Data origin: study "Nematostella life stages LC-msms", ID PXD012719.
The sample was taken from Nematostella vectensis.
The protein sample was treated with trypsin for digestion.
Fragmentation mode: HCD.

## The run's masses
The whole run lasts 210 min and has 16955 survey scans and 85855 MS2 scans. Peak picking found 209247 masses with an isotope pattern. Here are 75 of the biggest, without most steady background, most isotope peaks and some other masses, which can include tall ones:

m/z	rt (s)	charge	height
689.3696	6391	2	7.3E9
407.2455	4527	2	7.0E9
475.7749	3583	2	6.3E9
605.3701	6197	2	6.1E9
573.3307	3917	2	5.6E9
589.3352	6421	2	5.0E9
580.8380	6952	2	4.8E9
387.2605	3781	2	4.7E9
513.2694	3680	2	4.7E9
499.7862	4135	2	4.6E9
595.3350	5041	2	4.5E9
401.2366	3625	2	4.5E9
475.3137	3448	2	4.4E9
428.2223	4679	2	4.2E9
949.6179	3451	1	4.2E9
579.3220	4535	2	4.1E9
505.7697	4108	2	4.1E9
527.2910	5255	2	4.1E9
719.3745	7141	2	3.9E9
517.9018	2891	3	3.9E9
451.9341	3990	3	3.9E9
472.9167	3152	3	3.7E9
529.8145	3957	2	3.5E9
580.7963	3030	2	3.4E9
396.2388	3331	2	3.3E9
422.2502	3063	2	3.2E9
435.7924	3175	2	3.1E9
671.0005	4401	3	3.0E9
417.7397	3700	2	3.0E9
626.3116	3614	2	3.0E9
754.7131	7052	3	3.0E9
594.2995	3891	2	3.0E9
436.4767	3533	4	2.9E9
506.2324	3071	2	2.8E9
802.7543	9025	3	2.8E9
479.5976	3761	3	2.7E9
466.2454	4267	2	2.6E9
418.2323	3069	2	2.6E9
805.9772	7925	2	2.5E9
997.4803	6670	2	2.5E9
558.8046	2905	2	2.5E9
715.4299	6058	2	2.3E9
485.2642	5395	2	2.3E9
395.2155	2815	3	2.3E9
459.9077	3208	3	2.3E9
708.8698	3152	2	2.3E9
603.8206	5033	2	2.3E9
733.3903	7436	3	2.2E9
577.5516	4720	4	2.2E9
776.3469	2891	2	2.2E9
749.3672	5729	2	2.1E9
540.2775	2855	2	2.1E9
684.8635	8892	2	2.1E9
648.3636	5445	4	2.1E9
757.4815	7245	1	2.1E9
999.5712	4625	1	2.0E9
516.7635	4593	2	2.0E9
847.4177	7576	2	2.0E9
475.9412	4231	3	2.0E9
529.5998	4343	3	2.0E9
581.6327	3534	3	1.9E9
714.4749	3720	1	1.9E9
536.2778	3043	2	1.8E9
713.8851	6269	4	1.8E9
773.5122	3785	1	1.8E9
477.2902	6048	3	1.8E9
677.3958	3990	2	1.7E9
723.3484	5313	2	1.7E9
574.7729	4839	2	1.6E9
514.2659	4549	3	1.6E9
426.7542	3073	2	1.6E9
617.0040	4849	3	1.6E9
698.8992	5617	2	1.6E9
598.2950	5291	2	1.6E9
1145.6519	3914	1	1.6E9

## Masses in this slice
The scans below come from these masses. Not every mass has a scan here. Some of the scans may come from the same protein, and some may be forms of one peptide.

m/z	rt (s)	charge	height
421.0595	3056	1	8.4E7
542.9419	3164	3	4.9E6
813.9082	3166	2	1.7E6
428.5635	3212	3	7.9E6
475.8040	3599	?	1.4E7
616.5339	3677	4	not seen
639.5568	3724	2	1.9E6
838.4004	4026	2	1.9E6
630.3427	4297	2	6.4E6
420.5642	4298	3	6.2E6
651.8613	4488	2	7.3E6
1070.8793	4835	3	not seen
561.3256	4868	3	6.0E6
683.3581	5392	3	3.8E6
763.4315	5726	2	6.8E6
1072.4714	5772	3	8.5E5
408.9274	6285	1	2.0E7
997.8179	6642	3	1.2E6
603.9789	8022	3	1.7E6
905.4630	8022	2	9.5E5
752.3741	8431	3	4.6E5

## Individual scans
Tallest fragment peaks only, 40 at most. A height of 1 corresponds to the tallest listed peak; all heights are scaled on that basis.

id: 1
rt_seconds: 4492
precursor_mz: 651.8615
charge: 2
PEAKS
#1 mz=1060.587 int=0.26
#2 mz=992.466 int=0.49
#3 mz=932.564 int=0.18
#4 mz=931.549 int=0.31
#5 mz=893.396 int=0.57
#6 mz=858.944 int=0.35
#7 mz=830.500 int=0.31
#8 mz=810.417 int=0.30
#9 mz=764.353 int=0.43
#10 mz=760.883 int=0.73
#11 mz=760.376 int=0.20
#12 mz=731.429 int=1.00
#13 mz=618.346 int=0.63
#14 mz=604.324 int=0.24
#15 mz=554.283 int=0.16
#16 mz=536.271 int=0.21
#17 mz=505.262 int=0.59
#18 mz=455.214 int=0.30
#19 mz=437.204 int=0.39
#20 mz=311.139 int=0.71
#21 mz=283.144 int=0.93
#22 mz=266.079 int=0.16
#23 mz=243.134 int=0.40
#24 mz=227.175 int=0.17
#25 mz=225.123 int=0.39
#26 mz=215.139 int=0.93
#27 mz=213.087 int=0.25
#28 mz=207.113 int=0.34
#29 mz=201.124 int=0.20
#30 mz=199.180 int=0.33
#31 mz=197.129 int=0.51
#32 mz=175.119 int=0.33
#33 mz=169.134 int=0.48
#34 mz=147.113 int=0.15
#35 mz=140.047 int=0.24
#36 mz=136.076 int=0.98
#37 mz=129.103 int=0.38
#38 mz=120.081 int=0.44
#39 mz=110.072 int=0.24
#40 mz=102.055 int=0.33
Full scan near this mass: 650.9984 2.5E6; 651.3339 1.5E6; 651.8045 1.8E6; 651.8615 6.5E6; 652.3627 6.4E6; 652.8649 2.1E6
Sequence: ELETVIITQEK
Confidence: 0.99
Competing matches: none
Protein: Spectrin beta chain (NEMVEDRAFT_v1g165235, A7S1C0)
What each peak is:
mz,ion
147.113,y1 +K
505.262,y4 +TQE
618.346,y5 +I
731.429,y6 +I
830.500,y7 +V
931.549,y8 +T
1060.587,y9 +E
243.134,b2 +EL
129.103,y1-H2O
225.123,b2-H2O
455.214,b4-H2O
554.283,b5-H2O
102.055,a1
215.139,a2

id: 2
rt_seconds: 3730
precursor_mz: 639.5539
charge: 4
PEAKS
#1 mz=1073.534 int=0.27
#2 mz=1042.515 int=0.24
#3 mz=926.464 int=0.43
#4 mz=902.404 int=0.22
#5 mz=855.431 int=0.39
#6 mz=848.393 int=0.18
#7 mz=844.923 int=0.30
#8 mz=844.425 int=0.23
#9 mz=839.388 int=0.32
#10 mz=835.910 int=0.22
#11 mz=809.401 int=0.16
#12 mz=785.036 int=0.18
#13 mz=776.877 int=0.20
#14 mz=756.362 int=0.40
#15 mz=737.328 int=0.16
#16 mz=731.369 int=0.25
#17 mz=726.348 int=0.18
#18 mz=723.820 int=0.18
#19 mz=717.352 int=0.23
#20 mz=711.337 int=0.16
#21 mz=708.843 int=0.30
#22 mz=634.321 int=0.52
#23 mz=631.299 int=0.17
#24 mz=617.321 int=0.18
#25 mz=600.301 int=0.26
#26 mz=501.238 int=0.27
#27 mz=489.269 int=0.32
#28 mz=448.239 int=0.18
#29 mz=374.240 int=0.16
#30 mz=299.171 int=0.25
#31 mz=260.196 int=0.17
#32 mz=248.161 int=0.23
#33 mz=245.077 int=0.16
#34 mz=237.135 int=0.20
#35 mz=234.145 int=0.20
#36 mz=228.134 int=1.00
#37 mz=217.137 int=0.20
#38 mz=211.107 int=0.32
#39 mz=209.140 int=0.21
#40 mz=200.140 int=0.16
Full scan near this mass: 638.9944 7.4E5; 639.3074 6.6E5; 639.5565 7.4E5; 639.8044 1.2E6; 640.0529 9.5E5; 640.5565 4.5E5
Sequence: SLKEHEDIKDEIDTHEPDFQK isolated at M+2
Confidence: 0.70
Competing matches: none
Protein: Spectrin beta chain (NEMVEDRAFT_v1g165235, A7S1C0), if the peptide is right
What each peak is:
mz,ion
634.321,y5
501.238,y8++ +THE
737.328,y12++
785.036,y19+++
839.388,b7
776.877,b13++
711.337,b18+++

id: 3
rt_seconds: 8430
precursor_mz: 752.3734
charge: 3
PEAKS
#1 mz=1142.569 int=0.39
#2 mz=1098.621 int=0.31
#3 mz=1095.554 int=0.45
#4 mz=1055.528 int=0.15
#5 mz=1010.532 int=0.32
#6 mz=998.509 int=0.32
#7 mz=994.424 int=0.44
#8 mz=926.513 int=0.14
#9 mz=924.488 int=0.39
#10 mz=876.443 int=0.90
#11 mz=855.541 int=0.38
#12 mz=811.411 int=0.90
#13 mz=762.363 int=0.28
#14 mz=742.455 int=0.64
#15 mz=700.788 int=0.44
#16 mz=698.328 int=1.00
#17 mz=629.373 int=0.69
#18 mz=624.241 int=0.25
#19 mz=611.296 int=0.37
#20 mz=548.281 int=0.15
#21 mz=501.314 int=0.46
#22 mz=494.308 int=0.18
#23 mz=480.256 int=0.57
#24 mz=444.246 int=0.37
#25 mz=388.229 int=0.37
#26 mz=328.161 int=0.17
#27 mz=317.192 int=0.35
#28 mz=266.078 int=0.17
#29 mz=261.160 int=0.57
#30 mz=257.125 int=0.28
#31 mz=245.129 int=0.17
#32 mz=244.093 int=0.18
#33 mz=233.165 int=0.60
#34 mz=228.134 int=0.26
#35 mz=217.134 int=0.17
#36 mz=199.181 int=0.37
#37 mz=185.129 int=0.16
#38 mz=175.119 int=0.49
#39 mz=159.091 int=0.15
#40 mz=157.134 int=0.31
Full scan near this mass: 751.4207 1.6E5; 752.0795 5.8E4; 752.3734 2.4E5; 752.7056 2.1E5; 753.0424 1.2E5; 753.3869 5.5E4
Sequence: [Carbamyl]-DHQAELEGAYNELLQLAAAR
Confidence: 0.55
Competing matches: none
Protein: Spectrin beta chain (NEMVEDRAFT_v1g165235, A7S1C0), if the peptide is right
What each peak is:
mz,ion
175.119,y1 +R
317.192,y3 +AA
388.229,y4 +A
501.314,y5 +L
629.373,y6 +Q
742.455,y7 +L
855.541,y8 +L
1098.621,y10 +NE
624.241,b5
994.424,b9
700.788,b12++ +YNE

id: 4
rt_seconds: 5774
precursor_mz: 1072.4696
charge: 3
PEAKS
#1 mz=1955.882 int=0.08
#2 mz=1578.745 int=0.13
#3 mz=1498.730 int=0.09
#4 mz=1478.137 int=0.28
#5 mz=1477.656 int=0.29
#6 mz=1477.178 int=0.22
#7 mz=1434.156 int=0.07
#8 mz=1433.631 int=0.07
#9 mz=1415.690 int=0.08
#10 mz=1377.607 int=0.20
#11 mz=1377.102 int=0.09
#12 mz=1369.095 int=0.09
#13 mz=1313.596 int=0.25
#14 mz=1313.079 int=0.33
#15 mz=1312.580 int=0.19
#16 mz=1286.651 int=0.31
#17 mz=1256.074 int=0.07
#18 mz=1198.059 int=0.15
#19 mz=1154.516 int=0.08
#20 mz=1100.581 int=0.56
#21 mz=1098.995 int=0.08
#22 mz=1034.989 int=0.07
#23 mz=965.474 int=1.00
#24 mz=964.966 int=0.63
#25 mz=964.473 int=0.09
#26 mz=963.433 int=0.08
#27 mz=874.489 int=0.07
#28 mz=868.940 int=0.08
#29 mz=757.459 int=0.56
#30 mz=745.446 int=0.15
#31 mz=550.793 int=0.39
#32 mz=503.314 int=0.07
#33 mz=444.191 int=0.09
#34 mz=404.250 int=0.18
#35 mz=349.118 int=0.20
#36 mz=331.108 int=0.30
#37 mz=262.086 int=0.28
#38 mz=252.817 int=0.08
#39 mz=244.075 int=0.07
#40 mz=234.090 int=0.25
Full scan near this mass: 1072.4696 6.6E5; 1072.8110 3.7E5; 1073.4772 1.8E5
Sequence: C[Carbamidomethyl]TSLEN[Deamidated]DAQQLC[Carbamidomethyl]SEYEGEPEEEIVKEK
Confidence: 0.45
Competing matches: C[Carbamidomethyl]TSLENDAQQ[Deamidated]LC[Carbamidomethyl]SEYEGEPEEEIVKEK, probability 0.35; C[Carbamidomethyl]TSLENDAQQLC[Carbamidomethyl]SEYEGEPEEEIVKEK isolated at M+1, probability 0.10; C[Carbamidomethyl]TSLENDAQ[Deamidated]QLC[Carbamidomethyl]SEYEGEPEEEIVKEK, probability 0.05
Protein: Spectrin beta chain (NEMVEDRAFT_v1g165235, A7S1C0)
What each peak is (first sequence):
mz,ion
404.250,y3 +KEK
503.314,y4 +V
745.446,y6 +EI
874.489,y7 +E
1100.581,y9 +PE
550.793,y9++
1286.651,y11 +GE
1415.690,y12 +E
1578.745,y13 +Y
1198.059,y20++
1313.079,y22++ +N[Deamidated]D
1377.607,y23++ +E
1434.156,y24++ +L
1477.656,y25++ +S
262.086,b2 +C[Carbamidomethyl]T
349.118,b3 +S
1369.095,y23-NH3++
244.075,b2-H2O
331.108,b3-H2O
444.191,b4-H2O
234.090,a2

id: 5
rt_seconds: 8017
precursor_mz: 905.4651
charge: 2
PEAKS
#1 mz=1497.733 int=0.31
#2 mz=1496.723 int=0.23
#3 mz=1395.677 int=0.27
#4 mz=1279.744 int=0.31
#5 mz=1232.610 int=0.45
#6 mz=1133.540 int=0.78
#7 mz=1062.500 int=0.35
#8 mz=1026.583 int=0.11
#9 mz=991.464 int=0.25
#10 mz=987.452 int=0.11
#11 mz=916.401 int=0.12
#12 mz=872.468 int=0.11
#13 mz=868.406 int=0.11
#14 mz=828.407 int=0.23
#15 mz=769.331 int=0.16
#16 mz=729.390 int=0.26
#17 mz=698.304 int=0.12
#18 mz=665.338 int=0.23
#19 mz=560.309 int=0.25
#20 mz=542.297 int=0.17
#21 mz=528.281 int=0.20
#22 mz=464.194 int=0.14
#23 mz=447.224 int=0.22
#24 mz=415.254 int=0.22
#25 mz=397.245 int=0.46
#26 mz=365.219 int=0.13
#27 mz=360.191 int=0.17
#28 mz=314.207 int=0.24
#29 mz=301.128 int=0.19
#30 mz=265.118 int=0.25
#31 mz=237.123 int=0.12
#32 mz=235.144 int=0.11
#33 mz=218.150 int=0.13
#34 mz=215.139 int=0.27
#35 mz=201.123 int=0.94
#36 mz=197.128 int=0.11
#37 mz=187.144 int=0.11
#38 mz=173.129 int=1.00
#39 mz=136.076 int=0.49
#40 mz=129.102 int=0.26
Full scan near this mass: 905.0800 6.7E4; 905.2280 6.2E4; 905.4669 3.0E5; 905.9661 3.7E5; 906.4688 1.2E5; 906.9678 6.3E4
Sequence: SILTYVAAYYHYFAK
Confidence: 0.99
Competing matches: none
Protein: Spectrin beta chain (NEMVEDRAFT_v1g165235, A7S1C0)
What each peak is:
mz,ion
218.150,y2 +AK
365.219,y3 +F
528.281,y4 +Y
665.338,y5 +H
828.407,y6 +Y
991.464,y7 +Y
1062.500,y8 +A
1133.540,y9 +A
1232.610,y10 +V
1395.677,y11 +Y
1496.723,y12 +T
201.123,b2 +SI
314.207,b3 +L
415.254,b4 +T
129.102,y1-H2O
397.245,b4-H2O
560.309,b5-H2O
173.129,a2
187.144,internal LT-CO
197.128,internal LT-H2O
215.139,internal LT
237.123,internal TY-CO
265.118,internal TY
301.128,internal YH
464.194,internal YYH
136.076,immonium Y
1497.733,y12 isotope

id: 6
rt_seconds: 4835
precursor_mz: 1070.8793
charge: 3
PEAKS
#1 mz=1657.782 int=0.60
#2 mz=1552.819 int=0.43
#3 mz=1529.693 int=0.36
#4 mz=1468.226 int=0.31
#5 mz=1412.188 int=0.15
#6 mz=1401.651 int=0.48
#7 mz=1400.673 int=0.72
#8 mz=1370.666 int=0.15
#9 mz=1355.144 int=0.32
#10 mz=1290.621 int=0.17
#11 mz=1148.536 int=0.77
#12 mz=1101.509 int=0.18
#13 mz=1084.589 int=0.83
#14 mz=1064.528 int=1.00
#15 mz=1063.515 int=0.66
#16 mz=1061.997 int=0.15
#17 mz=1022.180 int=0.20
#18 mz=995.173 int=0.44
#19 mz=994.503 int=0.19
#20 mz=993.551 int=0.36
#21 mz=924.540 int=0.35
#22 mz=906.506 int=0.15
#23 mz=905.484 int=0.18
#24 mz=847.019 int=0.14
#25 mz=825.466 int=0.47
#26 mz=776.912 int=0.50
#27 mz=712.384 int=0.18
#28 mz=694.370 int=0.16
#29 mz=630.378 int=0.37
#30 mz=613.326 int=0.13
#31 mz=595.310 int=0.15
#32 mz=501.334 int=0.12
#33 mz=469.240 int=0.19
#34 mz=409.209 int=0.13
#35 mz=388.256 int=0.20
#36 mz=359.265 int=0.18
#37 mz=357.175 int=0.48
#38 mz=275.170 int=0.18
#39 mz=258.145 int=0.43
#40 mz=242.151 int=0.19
Sequence: LDQISESGRDLADEKPENKPEIDELLQK isolated at M+1
Confidence: 0.90
Competing matches: none
Protein: Spectrin beta chain (NEMVEDRAFT_v1g165235, A7S1C0)
What each peak is:
mz,ion
275.170,y2 +QK
388.256,y3 +L
501.334,y4 +L
630.378,y5 +E
1084.589,y9
1552.819,y13
776.912,y13++
905.484,y15++ +EK
1370.666,y24++
994.503,y26+++ +QI
357.175,b3 +LDQ
1101.509,b10
1400.673,b13 +LAD
1529.693,b14 +E
1657.782,b15 +K
1063.515,b19++
1290.621,b23++
1355.144,b24++ +E
1468.226,b26++ +LL
258.145,y2-NH3
1064.528,precursor-H2O+++
242.151,internal QI
469.240,internal KPEN

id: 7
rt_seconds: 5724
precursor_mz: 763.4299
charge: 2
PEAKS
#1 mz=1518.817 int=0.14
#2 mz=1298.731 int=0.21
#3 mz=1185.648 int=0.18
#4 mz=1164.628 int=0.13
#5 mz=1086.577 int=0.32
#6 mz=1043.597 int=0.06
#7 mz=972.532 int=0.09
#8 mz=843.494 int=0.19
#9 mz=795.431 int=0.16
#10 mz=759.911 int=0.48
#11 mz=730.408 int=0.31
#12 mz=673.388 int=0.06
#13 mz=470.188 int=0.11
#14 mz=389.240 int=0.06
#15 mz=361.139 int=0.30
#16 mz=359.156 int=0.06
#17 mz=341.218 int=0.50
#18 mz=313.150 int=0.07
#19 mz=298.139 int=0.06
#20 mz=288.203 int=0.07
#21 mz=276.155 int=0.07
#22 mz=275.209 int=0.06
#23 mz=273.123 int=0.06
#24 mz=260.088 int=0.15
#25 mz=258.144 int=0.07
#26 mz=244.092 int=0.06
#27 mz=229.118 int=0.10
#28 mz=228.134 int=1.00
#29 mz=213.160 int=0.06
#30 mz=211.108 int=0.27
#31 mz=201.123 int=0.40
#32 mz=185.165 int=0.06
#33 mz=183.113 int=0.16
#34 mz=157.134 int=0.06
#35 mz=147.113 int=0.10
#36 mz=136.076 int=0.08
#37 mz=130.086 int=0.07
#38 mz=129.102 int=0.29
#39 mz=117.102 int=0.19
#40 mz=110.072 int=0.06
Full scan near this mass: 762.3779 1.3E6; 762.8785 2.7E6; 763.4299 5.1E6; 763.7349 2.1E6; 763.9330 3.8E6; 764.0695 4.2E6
Sequence: VQLVNELGGNLIEK
Confidence: 0.99
Competing matches: none
Protein: Spectrin beta chain (NEMVEDRAFT_v1g165235, A7S1C0)
What each peak is:
mz,ion
147.113,y1 +K
276.155,y2 +E
389.240,y3 +I
673.388,y6 +GNL
730.408,y7 +G
843.494,y8 +L
972.532,y9 +E
1086.577,y10 +N
1185.648,y11 +V
1298.731,y12 +L
228.134,b2 +VQ
341.218,b3 +L
129.102,y1-H2O
130.086,y1-NH3
258.144,y2-H2O
211.108,b2-NH3
185.165,internal LV-CO
213.160,internal LV
244.092,internal NE

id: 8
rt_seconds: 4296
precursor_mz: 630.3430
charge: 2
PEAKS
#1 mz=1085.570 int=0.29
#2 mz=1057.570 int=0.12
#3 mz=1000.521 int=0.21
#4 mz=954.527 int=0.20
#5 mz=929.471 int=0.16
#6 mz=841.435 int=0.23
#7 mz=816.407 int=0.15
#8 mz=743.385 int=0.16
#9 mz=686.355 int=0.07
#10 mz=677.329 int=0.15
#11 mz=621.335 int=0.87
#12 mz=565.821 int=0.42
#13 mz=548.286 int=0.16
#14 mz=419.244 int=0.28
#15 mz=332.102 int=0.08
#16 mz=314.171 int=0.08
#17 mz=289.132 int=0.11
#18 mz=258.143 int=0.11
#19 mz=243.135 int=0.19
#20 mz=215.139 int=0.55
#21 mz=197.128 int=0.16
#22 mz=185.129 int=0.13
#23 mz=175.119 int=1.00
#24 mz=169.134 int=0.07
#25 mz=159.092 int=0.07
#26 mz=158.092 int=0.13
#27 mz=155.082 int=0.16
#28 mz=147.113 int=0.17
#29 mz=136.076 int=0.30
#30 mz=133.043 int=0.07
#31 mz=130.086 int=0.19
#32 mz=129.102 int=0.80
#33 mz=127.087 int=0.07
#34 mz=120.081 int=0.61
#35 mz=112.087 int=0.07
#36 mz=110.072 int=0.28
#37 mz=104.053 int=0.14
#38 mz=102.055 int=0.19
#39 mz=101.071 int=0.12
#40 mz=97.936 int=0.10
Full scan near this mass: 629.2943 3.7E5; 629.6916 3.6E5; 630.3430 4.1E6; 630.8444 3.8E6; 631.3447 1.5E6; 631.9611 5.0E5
Sequence: ELALREELMR
Confidence: 0.99
Competing matches: none
Protein: Spectrin beta chain (NEMVEDRAFT_v1g165235, A7S1C0)
What each peak is:
mz,ion
175.119,y1 +R
419.244,y3 +LM
548.286,y4 +E
677.329,y5 +E
565.821,y9++
243.135,b2 +EL
314.171,b3 +A
841.435,b7
954.527,b8 +L
1085.570,b9 +M
158.092,y1-NH3
289.132,y2-NH3
816.407,y6-NH3
1000.521,y8-NH3
102.055,a1
215.139,a2
1057.570,a9
621.335,precursor-H2O++
185.129,internal LA
104.053,immonium M
112.087,immonium R-NH3

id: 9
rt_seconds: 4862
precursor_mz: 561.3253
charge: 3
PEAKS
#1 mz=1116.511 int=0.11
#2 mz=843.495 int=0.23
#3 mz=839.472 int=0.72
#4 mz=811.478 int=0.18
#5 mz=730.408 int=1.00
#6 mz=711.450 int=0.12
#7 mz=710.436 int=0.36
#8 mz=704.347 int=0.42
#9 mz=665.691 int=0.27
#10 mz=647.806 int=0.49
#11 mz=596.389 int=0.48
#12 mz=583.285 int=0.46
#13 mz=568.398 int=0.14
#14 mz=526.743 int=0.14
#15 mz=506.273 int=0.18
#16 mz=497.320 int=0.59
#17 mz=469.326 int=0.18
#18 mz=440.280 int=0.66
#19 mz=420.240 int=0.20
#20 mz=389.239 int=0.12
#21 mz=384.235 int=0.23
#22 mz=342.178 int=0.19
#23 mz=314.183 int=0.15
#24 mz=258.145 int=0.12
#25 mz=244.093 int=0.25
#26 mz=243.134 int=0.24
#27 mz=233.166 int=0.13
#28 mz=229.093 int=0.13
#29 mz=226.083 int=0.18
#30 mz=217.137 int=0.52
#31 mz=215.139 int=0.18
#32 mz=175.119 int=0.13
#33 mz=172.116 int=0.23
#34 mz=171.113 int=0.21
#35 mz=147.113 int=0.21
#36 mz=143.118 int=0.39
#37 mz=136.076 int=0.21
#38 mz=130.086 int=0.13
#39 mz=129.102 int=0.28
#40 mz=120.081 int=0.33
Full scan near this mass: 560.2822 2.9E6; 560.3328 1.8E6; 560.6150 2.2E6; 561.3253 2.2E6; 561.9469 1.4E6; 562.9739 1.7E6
Compared with scan 7, the neutral mass is about 156.11 Da heavier. The peaks in common include that scan's y1, y3, y7 and y8. Moved by the same mass: scan 7's b2 to 384.235 (b3 here), b3 to 497.320 (b4 here).
Sequence: RVQLVNELGGNLIEK
Confidence: 0.99
Competing matches: none
Protein: Spectrin beta chain (NEMVEDRAFT_v1g165235, A7S1C0)
What each peak is:
mz,ion
147.113,y1 +K
389.239,y3 +IE
730.408,y7
843.495,y8 +L
384.235,b3 +RVQ
497.320,b4 +L
596.389,b5 +V
710.436,b6 +N
839.472,b7 +E
420.240,b7++
129.102,y1-H2O
130.086,y1-NH3
258.145,y2-H2O
120.081,b2-NH3++
469.326,a4
811.478,a7
143.118,internal LG-CO
171.113,internal LG
215.139,internal EL-CO
226.083,internal NE-H2O
229.093,internal GGN
243.134,internal EL
244.093,internal NE
342.178,internal LGGN

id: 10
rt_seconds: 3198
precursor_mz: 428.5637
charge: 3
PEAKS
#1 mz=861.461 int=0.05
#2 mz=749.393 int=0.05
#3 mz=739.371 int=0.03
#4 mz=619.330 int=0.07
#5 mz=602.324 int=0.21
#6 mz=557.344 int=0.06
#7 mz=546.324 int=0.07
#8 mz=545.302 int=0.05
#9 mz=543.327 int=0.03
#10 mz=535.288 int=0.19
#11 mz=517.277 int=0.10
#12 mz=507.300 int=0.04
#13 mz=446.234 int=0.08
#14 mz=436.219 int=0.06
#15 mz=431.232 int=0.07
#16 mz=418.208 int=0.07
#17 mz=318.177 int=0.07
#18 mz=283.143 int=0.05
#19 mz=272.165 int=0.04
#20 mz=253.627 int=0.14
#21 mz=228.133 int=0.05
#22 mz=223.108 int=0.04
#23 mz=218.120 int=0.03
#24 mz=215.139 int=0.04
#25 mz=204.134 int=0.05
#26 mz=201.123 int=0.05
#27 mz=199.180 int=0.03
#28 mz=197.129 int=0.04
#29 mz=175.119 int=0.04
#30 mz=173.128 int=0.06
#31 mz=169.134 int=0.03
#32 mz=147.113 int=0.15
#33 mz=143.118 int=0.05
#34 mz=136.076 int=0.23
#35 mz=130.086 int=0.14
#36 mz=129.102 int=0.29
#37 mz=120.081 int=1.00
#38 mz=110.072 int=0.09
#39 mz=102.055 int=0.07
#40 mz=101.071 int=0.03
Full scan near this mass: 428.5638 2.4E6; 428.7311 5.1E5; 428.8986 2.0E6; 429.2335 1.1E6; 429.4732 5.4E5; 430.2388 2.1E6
Sequence: KGYSVFGVQNGK
Confidence: 0.90
Competing matches: none
Protein: WSC domain-containing protein (NEMVEDRAFT_v1g217904, A7SV14)
What each peak is:
mz,ion
147.113,y1 +K
204.134,y2 +G
318.177,y3 +N
446.234,y4 +Q
545.302,y5 +V
602.324,y6 +G
749.393,y7 +F
436.219,b4
535.288,b5 +V
739.371,b7 +FG
129.102,y1-H2O
130.086,y1-NH3
418.208,b4-H2O
517.277,b5-H2O
228.133,internal VQ
101.071,immonium Q
120.081,immonium F
136.076,immonium Y

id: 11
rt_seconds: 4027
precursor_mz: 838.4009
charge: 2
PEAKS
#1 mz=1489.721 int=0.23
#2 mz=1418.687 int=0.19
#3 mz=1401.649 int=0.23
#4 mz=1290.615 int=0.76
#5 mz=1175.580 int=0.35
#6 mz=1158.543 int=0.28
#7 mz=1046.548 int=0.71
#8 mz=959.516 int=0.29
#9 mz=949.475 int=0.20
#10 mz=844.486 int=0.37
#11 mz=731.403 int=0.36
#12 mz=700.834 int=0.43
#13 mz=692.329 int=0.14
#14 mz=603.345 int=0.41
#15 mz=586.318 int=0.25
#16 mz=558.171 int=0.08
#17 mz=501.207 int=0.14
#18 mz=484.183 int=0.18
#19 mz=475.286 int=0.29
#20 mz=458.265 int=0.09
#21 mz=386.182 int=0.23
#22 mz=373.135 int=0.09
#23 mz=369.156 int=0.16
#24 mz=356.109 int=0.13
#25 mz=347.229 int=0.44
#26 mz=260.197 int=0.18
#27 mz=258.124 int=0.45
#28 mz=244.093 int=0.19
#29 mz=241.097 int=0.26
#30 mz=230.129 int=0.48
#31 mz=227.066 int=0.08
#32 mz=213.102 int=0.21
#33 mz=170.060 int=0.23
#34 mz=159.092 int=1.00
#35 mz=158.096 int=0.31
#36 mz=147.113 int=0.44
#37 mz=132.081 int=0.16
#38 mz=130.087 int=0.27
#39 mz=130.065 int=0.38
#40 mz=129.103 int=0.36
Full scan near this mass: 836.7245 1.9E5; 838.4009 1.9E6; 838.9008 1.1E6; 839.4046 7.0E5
Sequence: WAQDESDLQQQSLK
Confidence: 0.99
Competing matches: none
Protein: Spectrin beta chain (NEMVEDRAFT_v1g165235, A7S1C0)
What each peak is:
mz,ion
147.113,y1 +K
260.197,y2 +L
347.229,y3 +S
475.286,y4 +Q
603.345,y5 +Q
731.403,y6 +Q
844.486,y7 +L
959.516,y8 +D
1046.548,y9 +S
1175.580,y10 +E
1290.615,y11 +D
1418.687,y12 +Q
1489.721,y13 +A
258.124,b2 +WA
386.182,b3 +Q
501.207,b4 +D
129.103,y1-H2O
130.087,y1-NH3
458.265,y4-NH3
586.318,y5-NH3
1401.649,y12-NH3
700.834,y12-H2O++
369.156,b3-NH3
484.183,b4-NH3
230.129,a2
244.093,internal QD
373.135,internal QDE
159.092,immonium W

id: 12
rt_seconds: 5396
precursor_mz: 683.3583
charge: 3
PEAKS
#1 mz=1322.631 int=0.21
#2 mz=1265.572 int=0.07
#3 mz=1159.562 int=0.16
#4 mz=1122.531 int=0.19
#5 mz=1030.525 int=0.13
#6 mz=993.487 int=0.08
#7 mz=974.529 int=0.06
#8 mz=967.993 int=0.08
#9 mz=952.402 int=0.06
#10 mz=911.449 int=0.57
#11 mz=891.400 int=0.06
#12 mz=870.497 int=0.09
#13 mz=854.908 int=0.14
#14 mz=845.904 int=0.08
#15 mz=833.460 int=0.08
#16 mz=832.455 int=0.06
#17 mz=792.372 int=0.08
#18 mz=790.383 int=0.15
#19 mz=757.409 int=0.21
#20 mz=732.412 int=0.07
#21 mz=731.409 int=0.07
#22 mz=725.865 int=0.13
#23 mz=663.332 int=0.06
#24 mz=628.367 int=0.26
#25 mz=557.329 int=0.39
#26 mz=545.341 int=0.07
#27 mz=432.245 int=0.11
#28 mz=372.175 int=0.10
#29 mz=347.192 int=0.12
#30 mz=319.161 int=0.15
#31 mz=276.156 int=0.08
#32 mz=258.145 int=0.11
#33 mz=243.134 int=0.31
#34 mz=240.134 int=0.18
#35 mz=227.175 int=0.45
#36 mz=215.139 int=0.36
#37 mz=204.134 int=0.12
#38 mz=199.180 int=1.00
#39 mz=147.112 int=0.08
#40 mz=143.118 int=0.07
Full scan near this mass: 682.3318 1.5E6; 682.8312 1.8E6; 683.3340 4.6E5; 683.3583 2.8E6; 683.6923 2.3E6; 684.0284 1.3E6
Sequence: IILEEKYEC[Carbamidomethyl]LEAPLAEK
Confidence: 0.99
Competing matches: none
Protein: Spectrin beta chain (NEMVEDRAFT_v1g165235, A7S1C0)
What each peak is:
mz,ion
147.112,y1 +K
276.156,y2 +E
347.192,y3 +A
557.329,y5 +PL
628.367,y6 +A
757.409,y7 +E
870.497,y8 +L
1030.525,y9 +C[Carbamidomethyl]
1159.562,y10 +E
1322.631,y11 +Y
725.865,y12++ +K
790.383,y13++ +E
854.908,y14++ +E
911.449,y15++ +L
967.993,y16++ +I
227.175,b2 +II
258.145,y2-H2O
845.904,y14-H2O++
199.180,a2
215.139,internal LE-CO
243.134,internal LE
372.175,internal LEE

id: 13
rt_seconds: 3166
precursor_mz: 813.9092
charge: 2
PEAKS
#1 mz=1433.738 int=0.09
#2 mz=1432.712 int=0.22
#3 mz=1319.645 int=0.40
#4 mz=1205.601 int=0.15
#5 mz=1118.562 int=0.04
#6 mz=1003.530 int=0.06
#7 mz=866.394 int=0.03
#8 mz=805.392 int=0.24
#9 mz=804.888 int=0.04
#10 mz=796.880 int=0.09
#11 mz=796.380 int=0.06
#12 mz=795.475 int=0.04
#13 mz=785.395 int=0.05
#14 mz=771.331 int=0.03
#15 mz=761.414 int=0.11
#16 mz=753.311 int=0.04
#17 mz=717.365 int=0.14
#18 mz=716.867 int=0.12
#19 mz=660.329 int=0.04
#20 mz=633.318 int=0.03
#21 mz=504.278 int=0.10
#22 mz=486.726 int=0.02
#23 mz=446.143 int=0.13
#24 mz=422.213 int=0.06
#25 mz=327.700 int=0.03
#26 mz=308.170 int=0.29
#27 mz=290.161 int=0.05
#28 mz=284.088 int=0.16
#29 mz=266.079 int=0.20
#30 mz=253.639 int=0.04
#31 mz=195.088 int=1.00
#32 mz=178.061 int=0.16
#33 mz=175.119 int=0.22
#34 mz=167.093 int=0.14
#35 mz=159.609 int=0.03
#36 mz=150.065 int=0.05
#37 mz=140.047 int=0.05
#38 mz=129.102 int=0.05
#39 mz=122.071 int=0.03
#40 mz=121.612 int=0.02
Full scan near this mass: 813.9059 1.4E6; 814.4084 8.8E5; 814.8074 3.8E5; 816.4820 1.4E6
Sequence: GHINSDEIKETIDR
Confidence: 0.99
Competing matches: none
Protein: Spectrin beta chain (NEMVEDRAFT_v1g165235, A7S1C0)
What each peak is:
mz,ion
175.119,y1 +R
504.278,y4 +TID
633.318,y5 +E
761.414,y6 +K
1003.530,y8 +EI
1118.562,y9 +D
1205.601,y10 +S
1319.645,y11 +N
660.329,y11++
1432.712,y12 +I
716.867,y12++
785.395,y13++ +H
195.088,b2 +GH
308.170,b3 +I
422.213,b4 +N
753.311,b7 +SDE
866.394,b8 +I
290.161,b3-H2O
167.093,a2
804.888,precursor-H2O++
805.392,precursor-NH3++
717.365,y12++ isotope

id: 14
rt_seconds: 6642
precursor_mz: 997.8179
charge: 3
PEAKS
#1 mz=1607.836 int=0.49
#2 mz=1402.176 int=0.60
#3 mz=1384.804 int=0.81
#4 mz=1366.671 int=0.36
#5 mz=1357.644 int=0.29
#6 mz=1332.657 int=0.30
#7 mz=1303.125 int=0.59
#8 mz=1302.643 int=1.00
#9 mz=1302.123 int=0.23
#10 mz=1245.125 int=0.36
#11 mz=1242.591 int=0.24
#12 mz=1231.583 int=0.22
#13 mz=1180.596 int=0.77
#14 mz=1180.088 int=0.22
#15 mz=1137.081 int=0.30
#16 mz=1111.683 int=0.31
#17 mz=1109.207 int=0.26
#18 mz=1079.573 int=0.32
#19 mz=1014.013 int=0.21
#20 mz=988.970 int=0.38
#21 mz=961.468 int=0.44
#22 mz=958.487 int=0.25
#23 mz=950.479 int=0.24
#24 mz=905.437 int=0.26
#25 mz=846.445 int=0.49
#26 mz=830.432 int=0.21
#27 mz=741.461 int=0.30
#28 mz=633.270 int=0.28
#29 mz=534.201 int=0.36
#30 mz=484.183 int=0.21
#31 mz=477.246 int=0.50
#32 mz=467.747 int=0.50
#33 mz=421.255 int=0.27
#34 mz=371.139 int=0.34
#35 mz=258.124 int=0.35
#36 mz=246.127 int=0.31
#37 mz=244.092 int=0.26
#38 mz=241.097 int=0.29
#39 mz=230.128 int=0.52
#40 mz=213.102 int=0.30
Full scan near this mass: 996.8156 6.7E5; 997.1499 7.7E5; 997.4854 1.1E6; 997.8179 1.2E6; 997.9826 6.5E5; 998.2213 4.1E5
Sequence: WAQDESDLQQQSLKEQLDQLQSGWK isolated at M+3
Confidence: 0.90
Competing matches: none
Protein: Spectrin beta chain (NEMVEDRAFT_v1g165235, A7S1C0)
What each peak is:
mz,ion
477.246,y4
846.445,y7 +QLQ
961.468,y8 +D
830.432,y14++
958.487,y16++ +QQ
1180.088,y20++
1302.123,y22++ +DE
258.124,b2 +WA
1014.013,y17-NH3++
1357.644,y23-NH3++
484.183,b4-NH3
230.128,a2
1180.596,y20++ isotope

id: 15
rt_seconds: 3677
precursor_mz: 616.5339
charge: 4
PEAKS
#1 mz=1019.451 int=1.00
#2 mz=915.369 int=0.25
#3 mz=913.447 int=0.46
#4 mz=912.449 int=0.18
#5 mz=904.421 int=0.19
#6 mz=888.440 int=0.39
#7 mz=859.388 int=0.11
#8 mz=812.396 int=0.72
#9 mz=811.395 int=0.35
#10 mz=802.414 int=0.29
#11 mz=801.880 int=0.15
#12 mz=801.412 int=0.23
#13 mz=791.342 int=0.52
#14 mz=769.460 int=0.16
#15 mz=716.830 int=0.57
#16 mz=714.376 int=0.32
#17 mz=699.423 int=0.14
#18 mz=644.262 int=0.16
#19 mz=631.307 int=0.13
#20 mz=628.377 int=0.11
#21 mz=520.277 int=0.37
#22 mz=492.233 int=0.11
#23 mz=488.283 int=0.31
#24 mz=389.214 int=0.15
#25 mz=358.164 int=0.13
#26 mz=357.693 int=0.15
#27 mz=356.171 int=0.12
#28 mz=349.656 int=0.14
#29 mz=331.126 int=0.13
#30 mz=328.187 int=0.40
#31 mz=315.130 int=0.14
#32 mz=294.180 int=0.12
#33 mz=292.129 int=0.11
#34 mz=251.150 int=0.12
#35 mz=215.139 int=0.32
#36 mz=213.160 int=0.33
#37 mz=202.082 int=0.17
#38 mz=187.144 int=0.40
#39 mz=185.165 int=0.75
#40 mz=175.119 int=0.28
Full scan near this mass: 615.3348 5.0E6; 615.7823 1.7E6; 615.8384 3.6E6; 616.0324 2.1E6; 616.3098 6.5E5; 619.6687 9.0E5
Sequence: AFHC[Carbamidomethyl]QVDGLGDEDKSSPEVVDR isolated at M+3
Confidence: 0.99
Competing matches: none
Protein: Spectrin beta chain (NEMVEDRAFT_v1g165235, A7S1C0)
What each peak is:
mz,ion
175.119,y1 +R
389.214,y3 +VD
488.283,y4 +V
714.376,y6 +PE
357.693,y6++
801.412,y7 +S
888.440,y8 +S
716.830,y13++
801.880,y15++ +GL
859.388,y16++ +D
356.171,b3 +AFH
644.262,b5 +C[Carbamidomethyl]Q
915.369,b8 +VDG
328.187,internal EVV
802.414,y7 isotope

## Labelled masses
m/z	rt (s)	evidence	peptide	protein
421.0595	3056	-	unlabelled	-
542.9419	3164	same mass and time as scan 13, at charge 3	GHINSDEIKETIDR	Spectrin beta chain (A7S1C0)
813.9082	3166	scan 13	GHINSDEIKETIDR	Spectrin beta chain (A7S1C0)
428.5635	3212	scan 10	KGYSVFGVQNGK	WSC domain-containing protein (A7SV14)
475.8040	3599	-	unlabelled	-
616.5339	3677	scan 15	AFHC[Carbamidomethyl]QVDGLGDEDKSSPEVVDR isolated at M+3	Spectrin beta chain (A7S1C0)
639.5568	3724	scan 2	SLKEHEDIKDEIDTHEPDFQK isolated at M+2 (uncertain)	Spectrin beta chain (A7S1C0), if the peptide is right
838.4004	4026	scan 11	WAQDESDLQQQSLK	Spectrin beta chain (A7S1C0)
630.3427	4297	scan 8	ELALREELMR	Spectrin beta chain (A7S1C0)
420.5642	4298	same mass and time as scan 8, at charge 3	ELALREELMR	Spectrin beta chain (A7S1C0)
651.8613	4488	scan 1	ELETVIITQEK	Spectrin beta chain (A7S1C0)
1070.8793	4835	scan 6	LDQISESGRDLADEKPENKPEIDELLQK isolated at M+1	Spectrin beta chain (A7S1C0)
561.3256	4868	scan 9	RVQLVNELGGNLIEK	Spectrin beta chain (A7S1C0)
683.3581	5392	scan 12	IILEEKYEC[Carbamidomethyl]LEAPLAEK	Spectrin beta chain (A7S1C0)
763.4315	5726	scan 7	VQLVNELGGNLIEK	Spectrin beta chain (A7S1C0)
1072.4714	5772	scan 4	C[Carbamidomethyl]TSLEN[Deamidated]DAQQLC[Carbamidomethyl]SEYEGEPEEEIVKEK (modification uncertain)	Spectrin beta chain (A7S1C0)
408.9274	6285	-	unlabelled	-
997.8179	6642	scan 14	WAQDESDLQQQSLKEQLDQLQSGWK isolated at M+3	Spectrin beta chain (A7S1C0)
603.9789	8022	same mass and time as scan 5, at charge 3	SILTYVAAYYHYFAK	Spectrin beta chain (A7S1C0)
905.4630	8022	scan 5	SILTYVAAYYHYFAK	Spectrin beta chain (A7S1C0)
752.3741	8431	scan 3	[Carbamyl]-DHQAELEGAYNELLQLAAAR (uncertain)	Spectrin beta chain (A7S1C0), if the peptide is right

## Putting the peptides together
- Scans 1, 4, 5, 6, 7, 8, 9, 11, 12, 13, 14 and 15: 12 peptides of Spectrin beta chain (NEMVEDRAFT_v1g165235, A7S1C0). These scans cover residues 234-248, 376-385, 775-796, 880-908, 990-1016, 1108-1132, 1310-1337, 1378-1388 and 1442-1458 of its 2297 residues. Scans 2 and 3 may belong here too.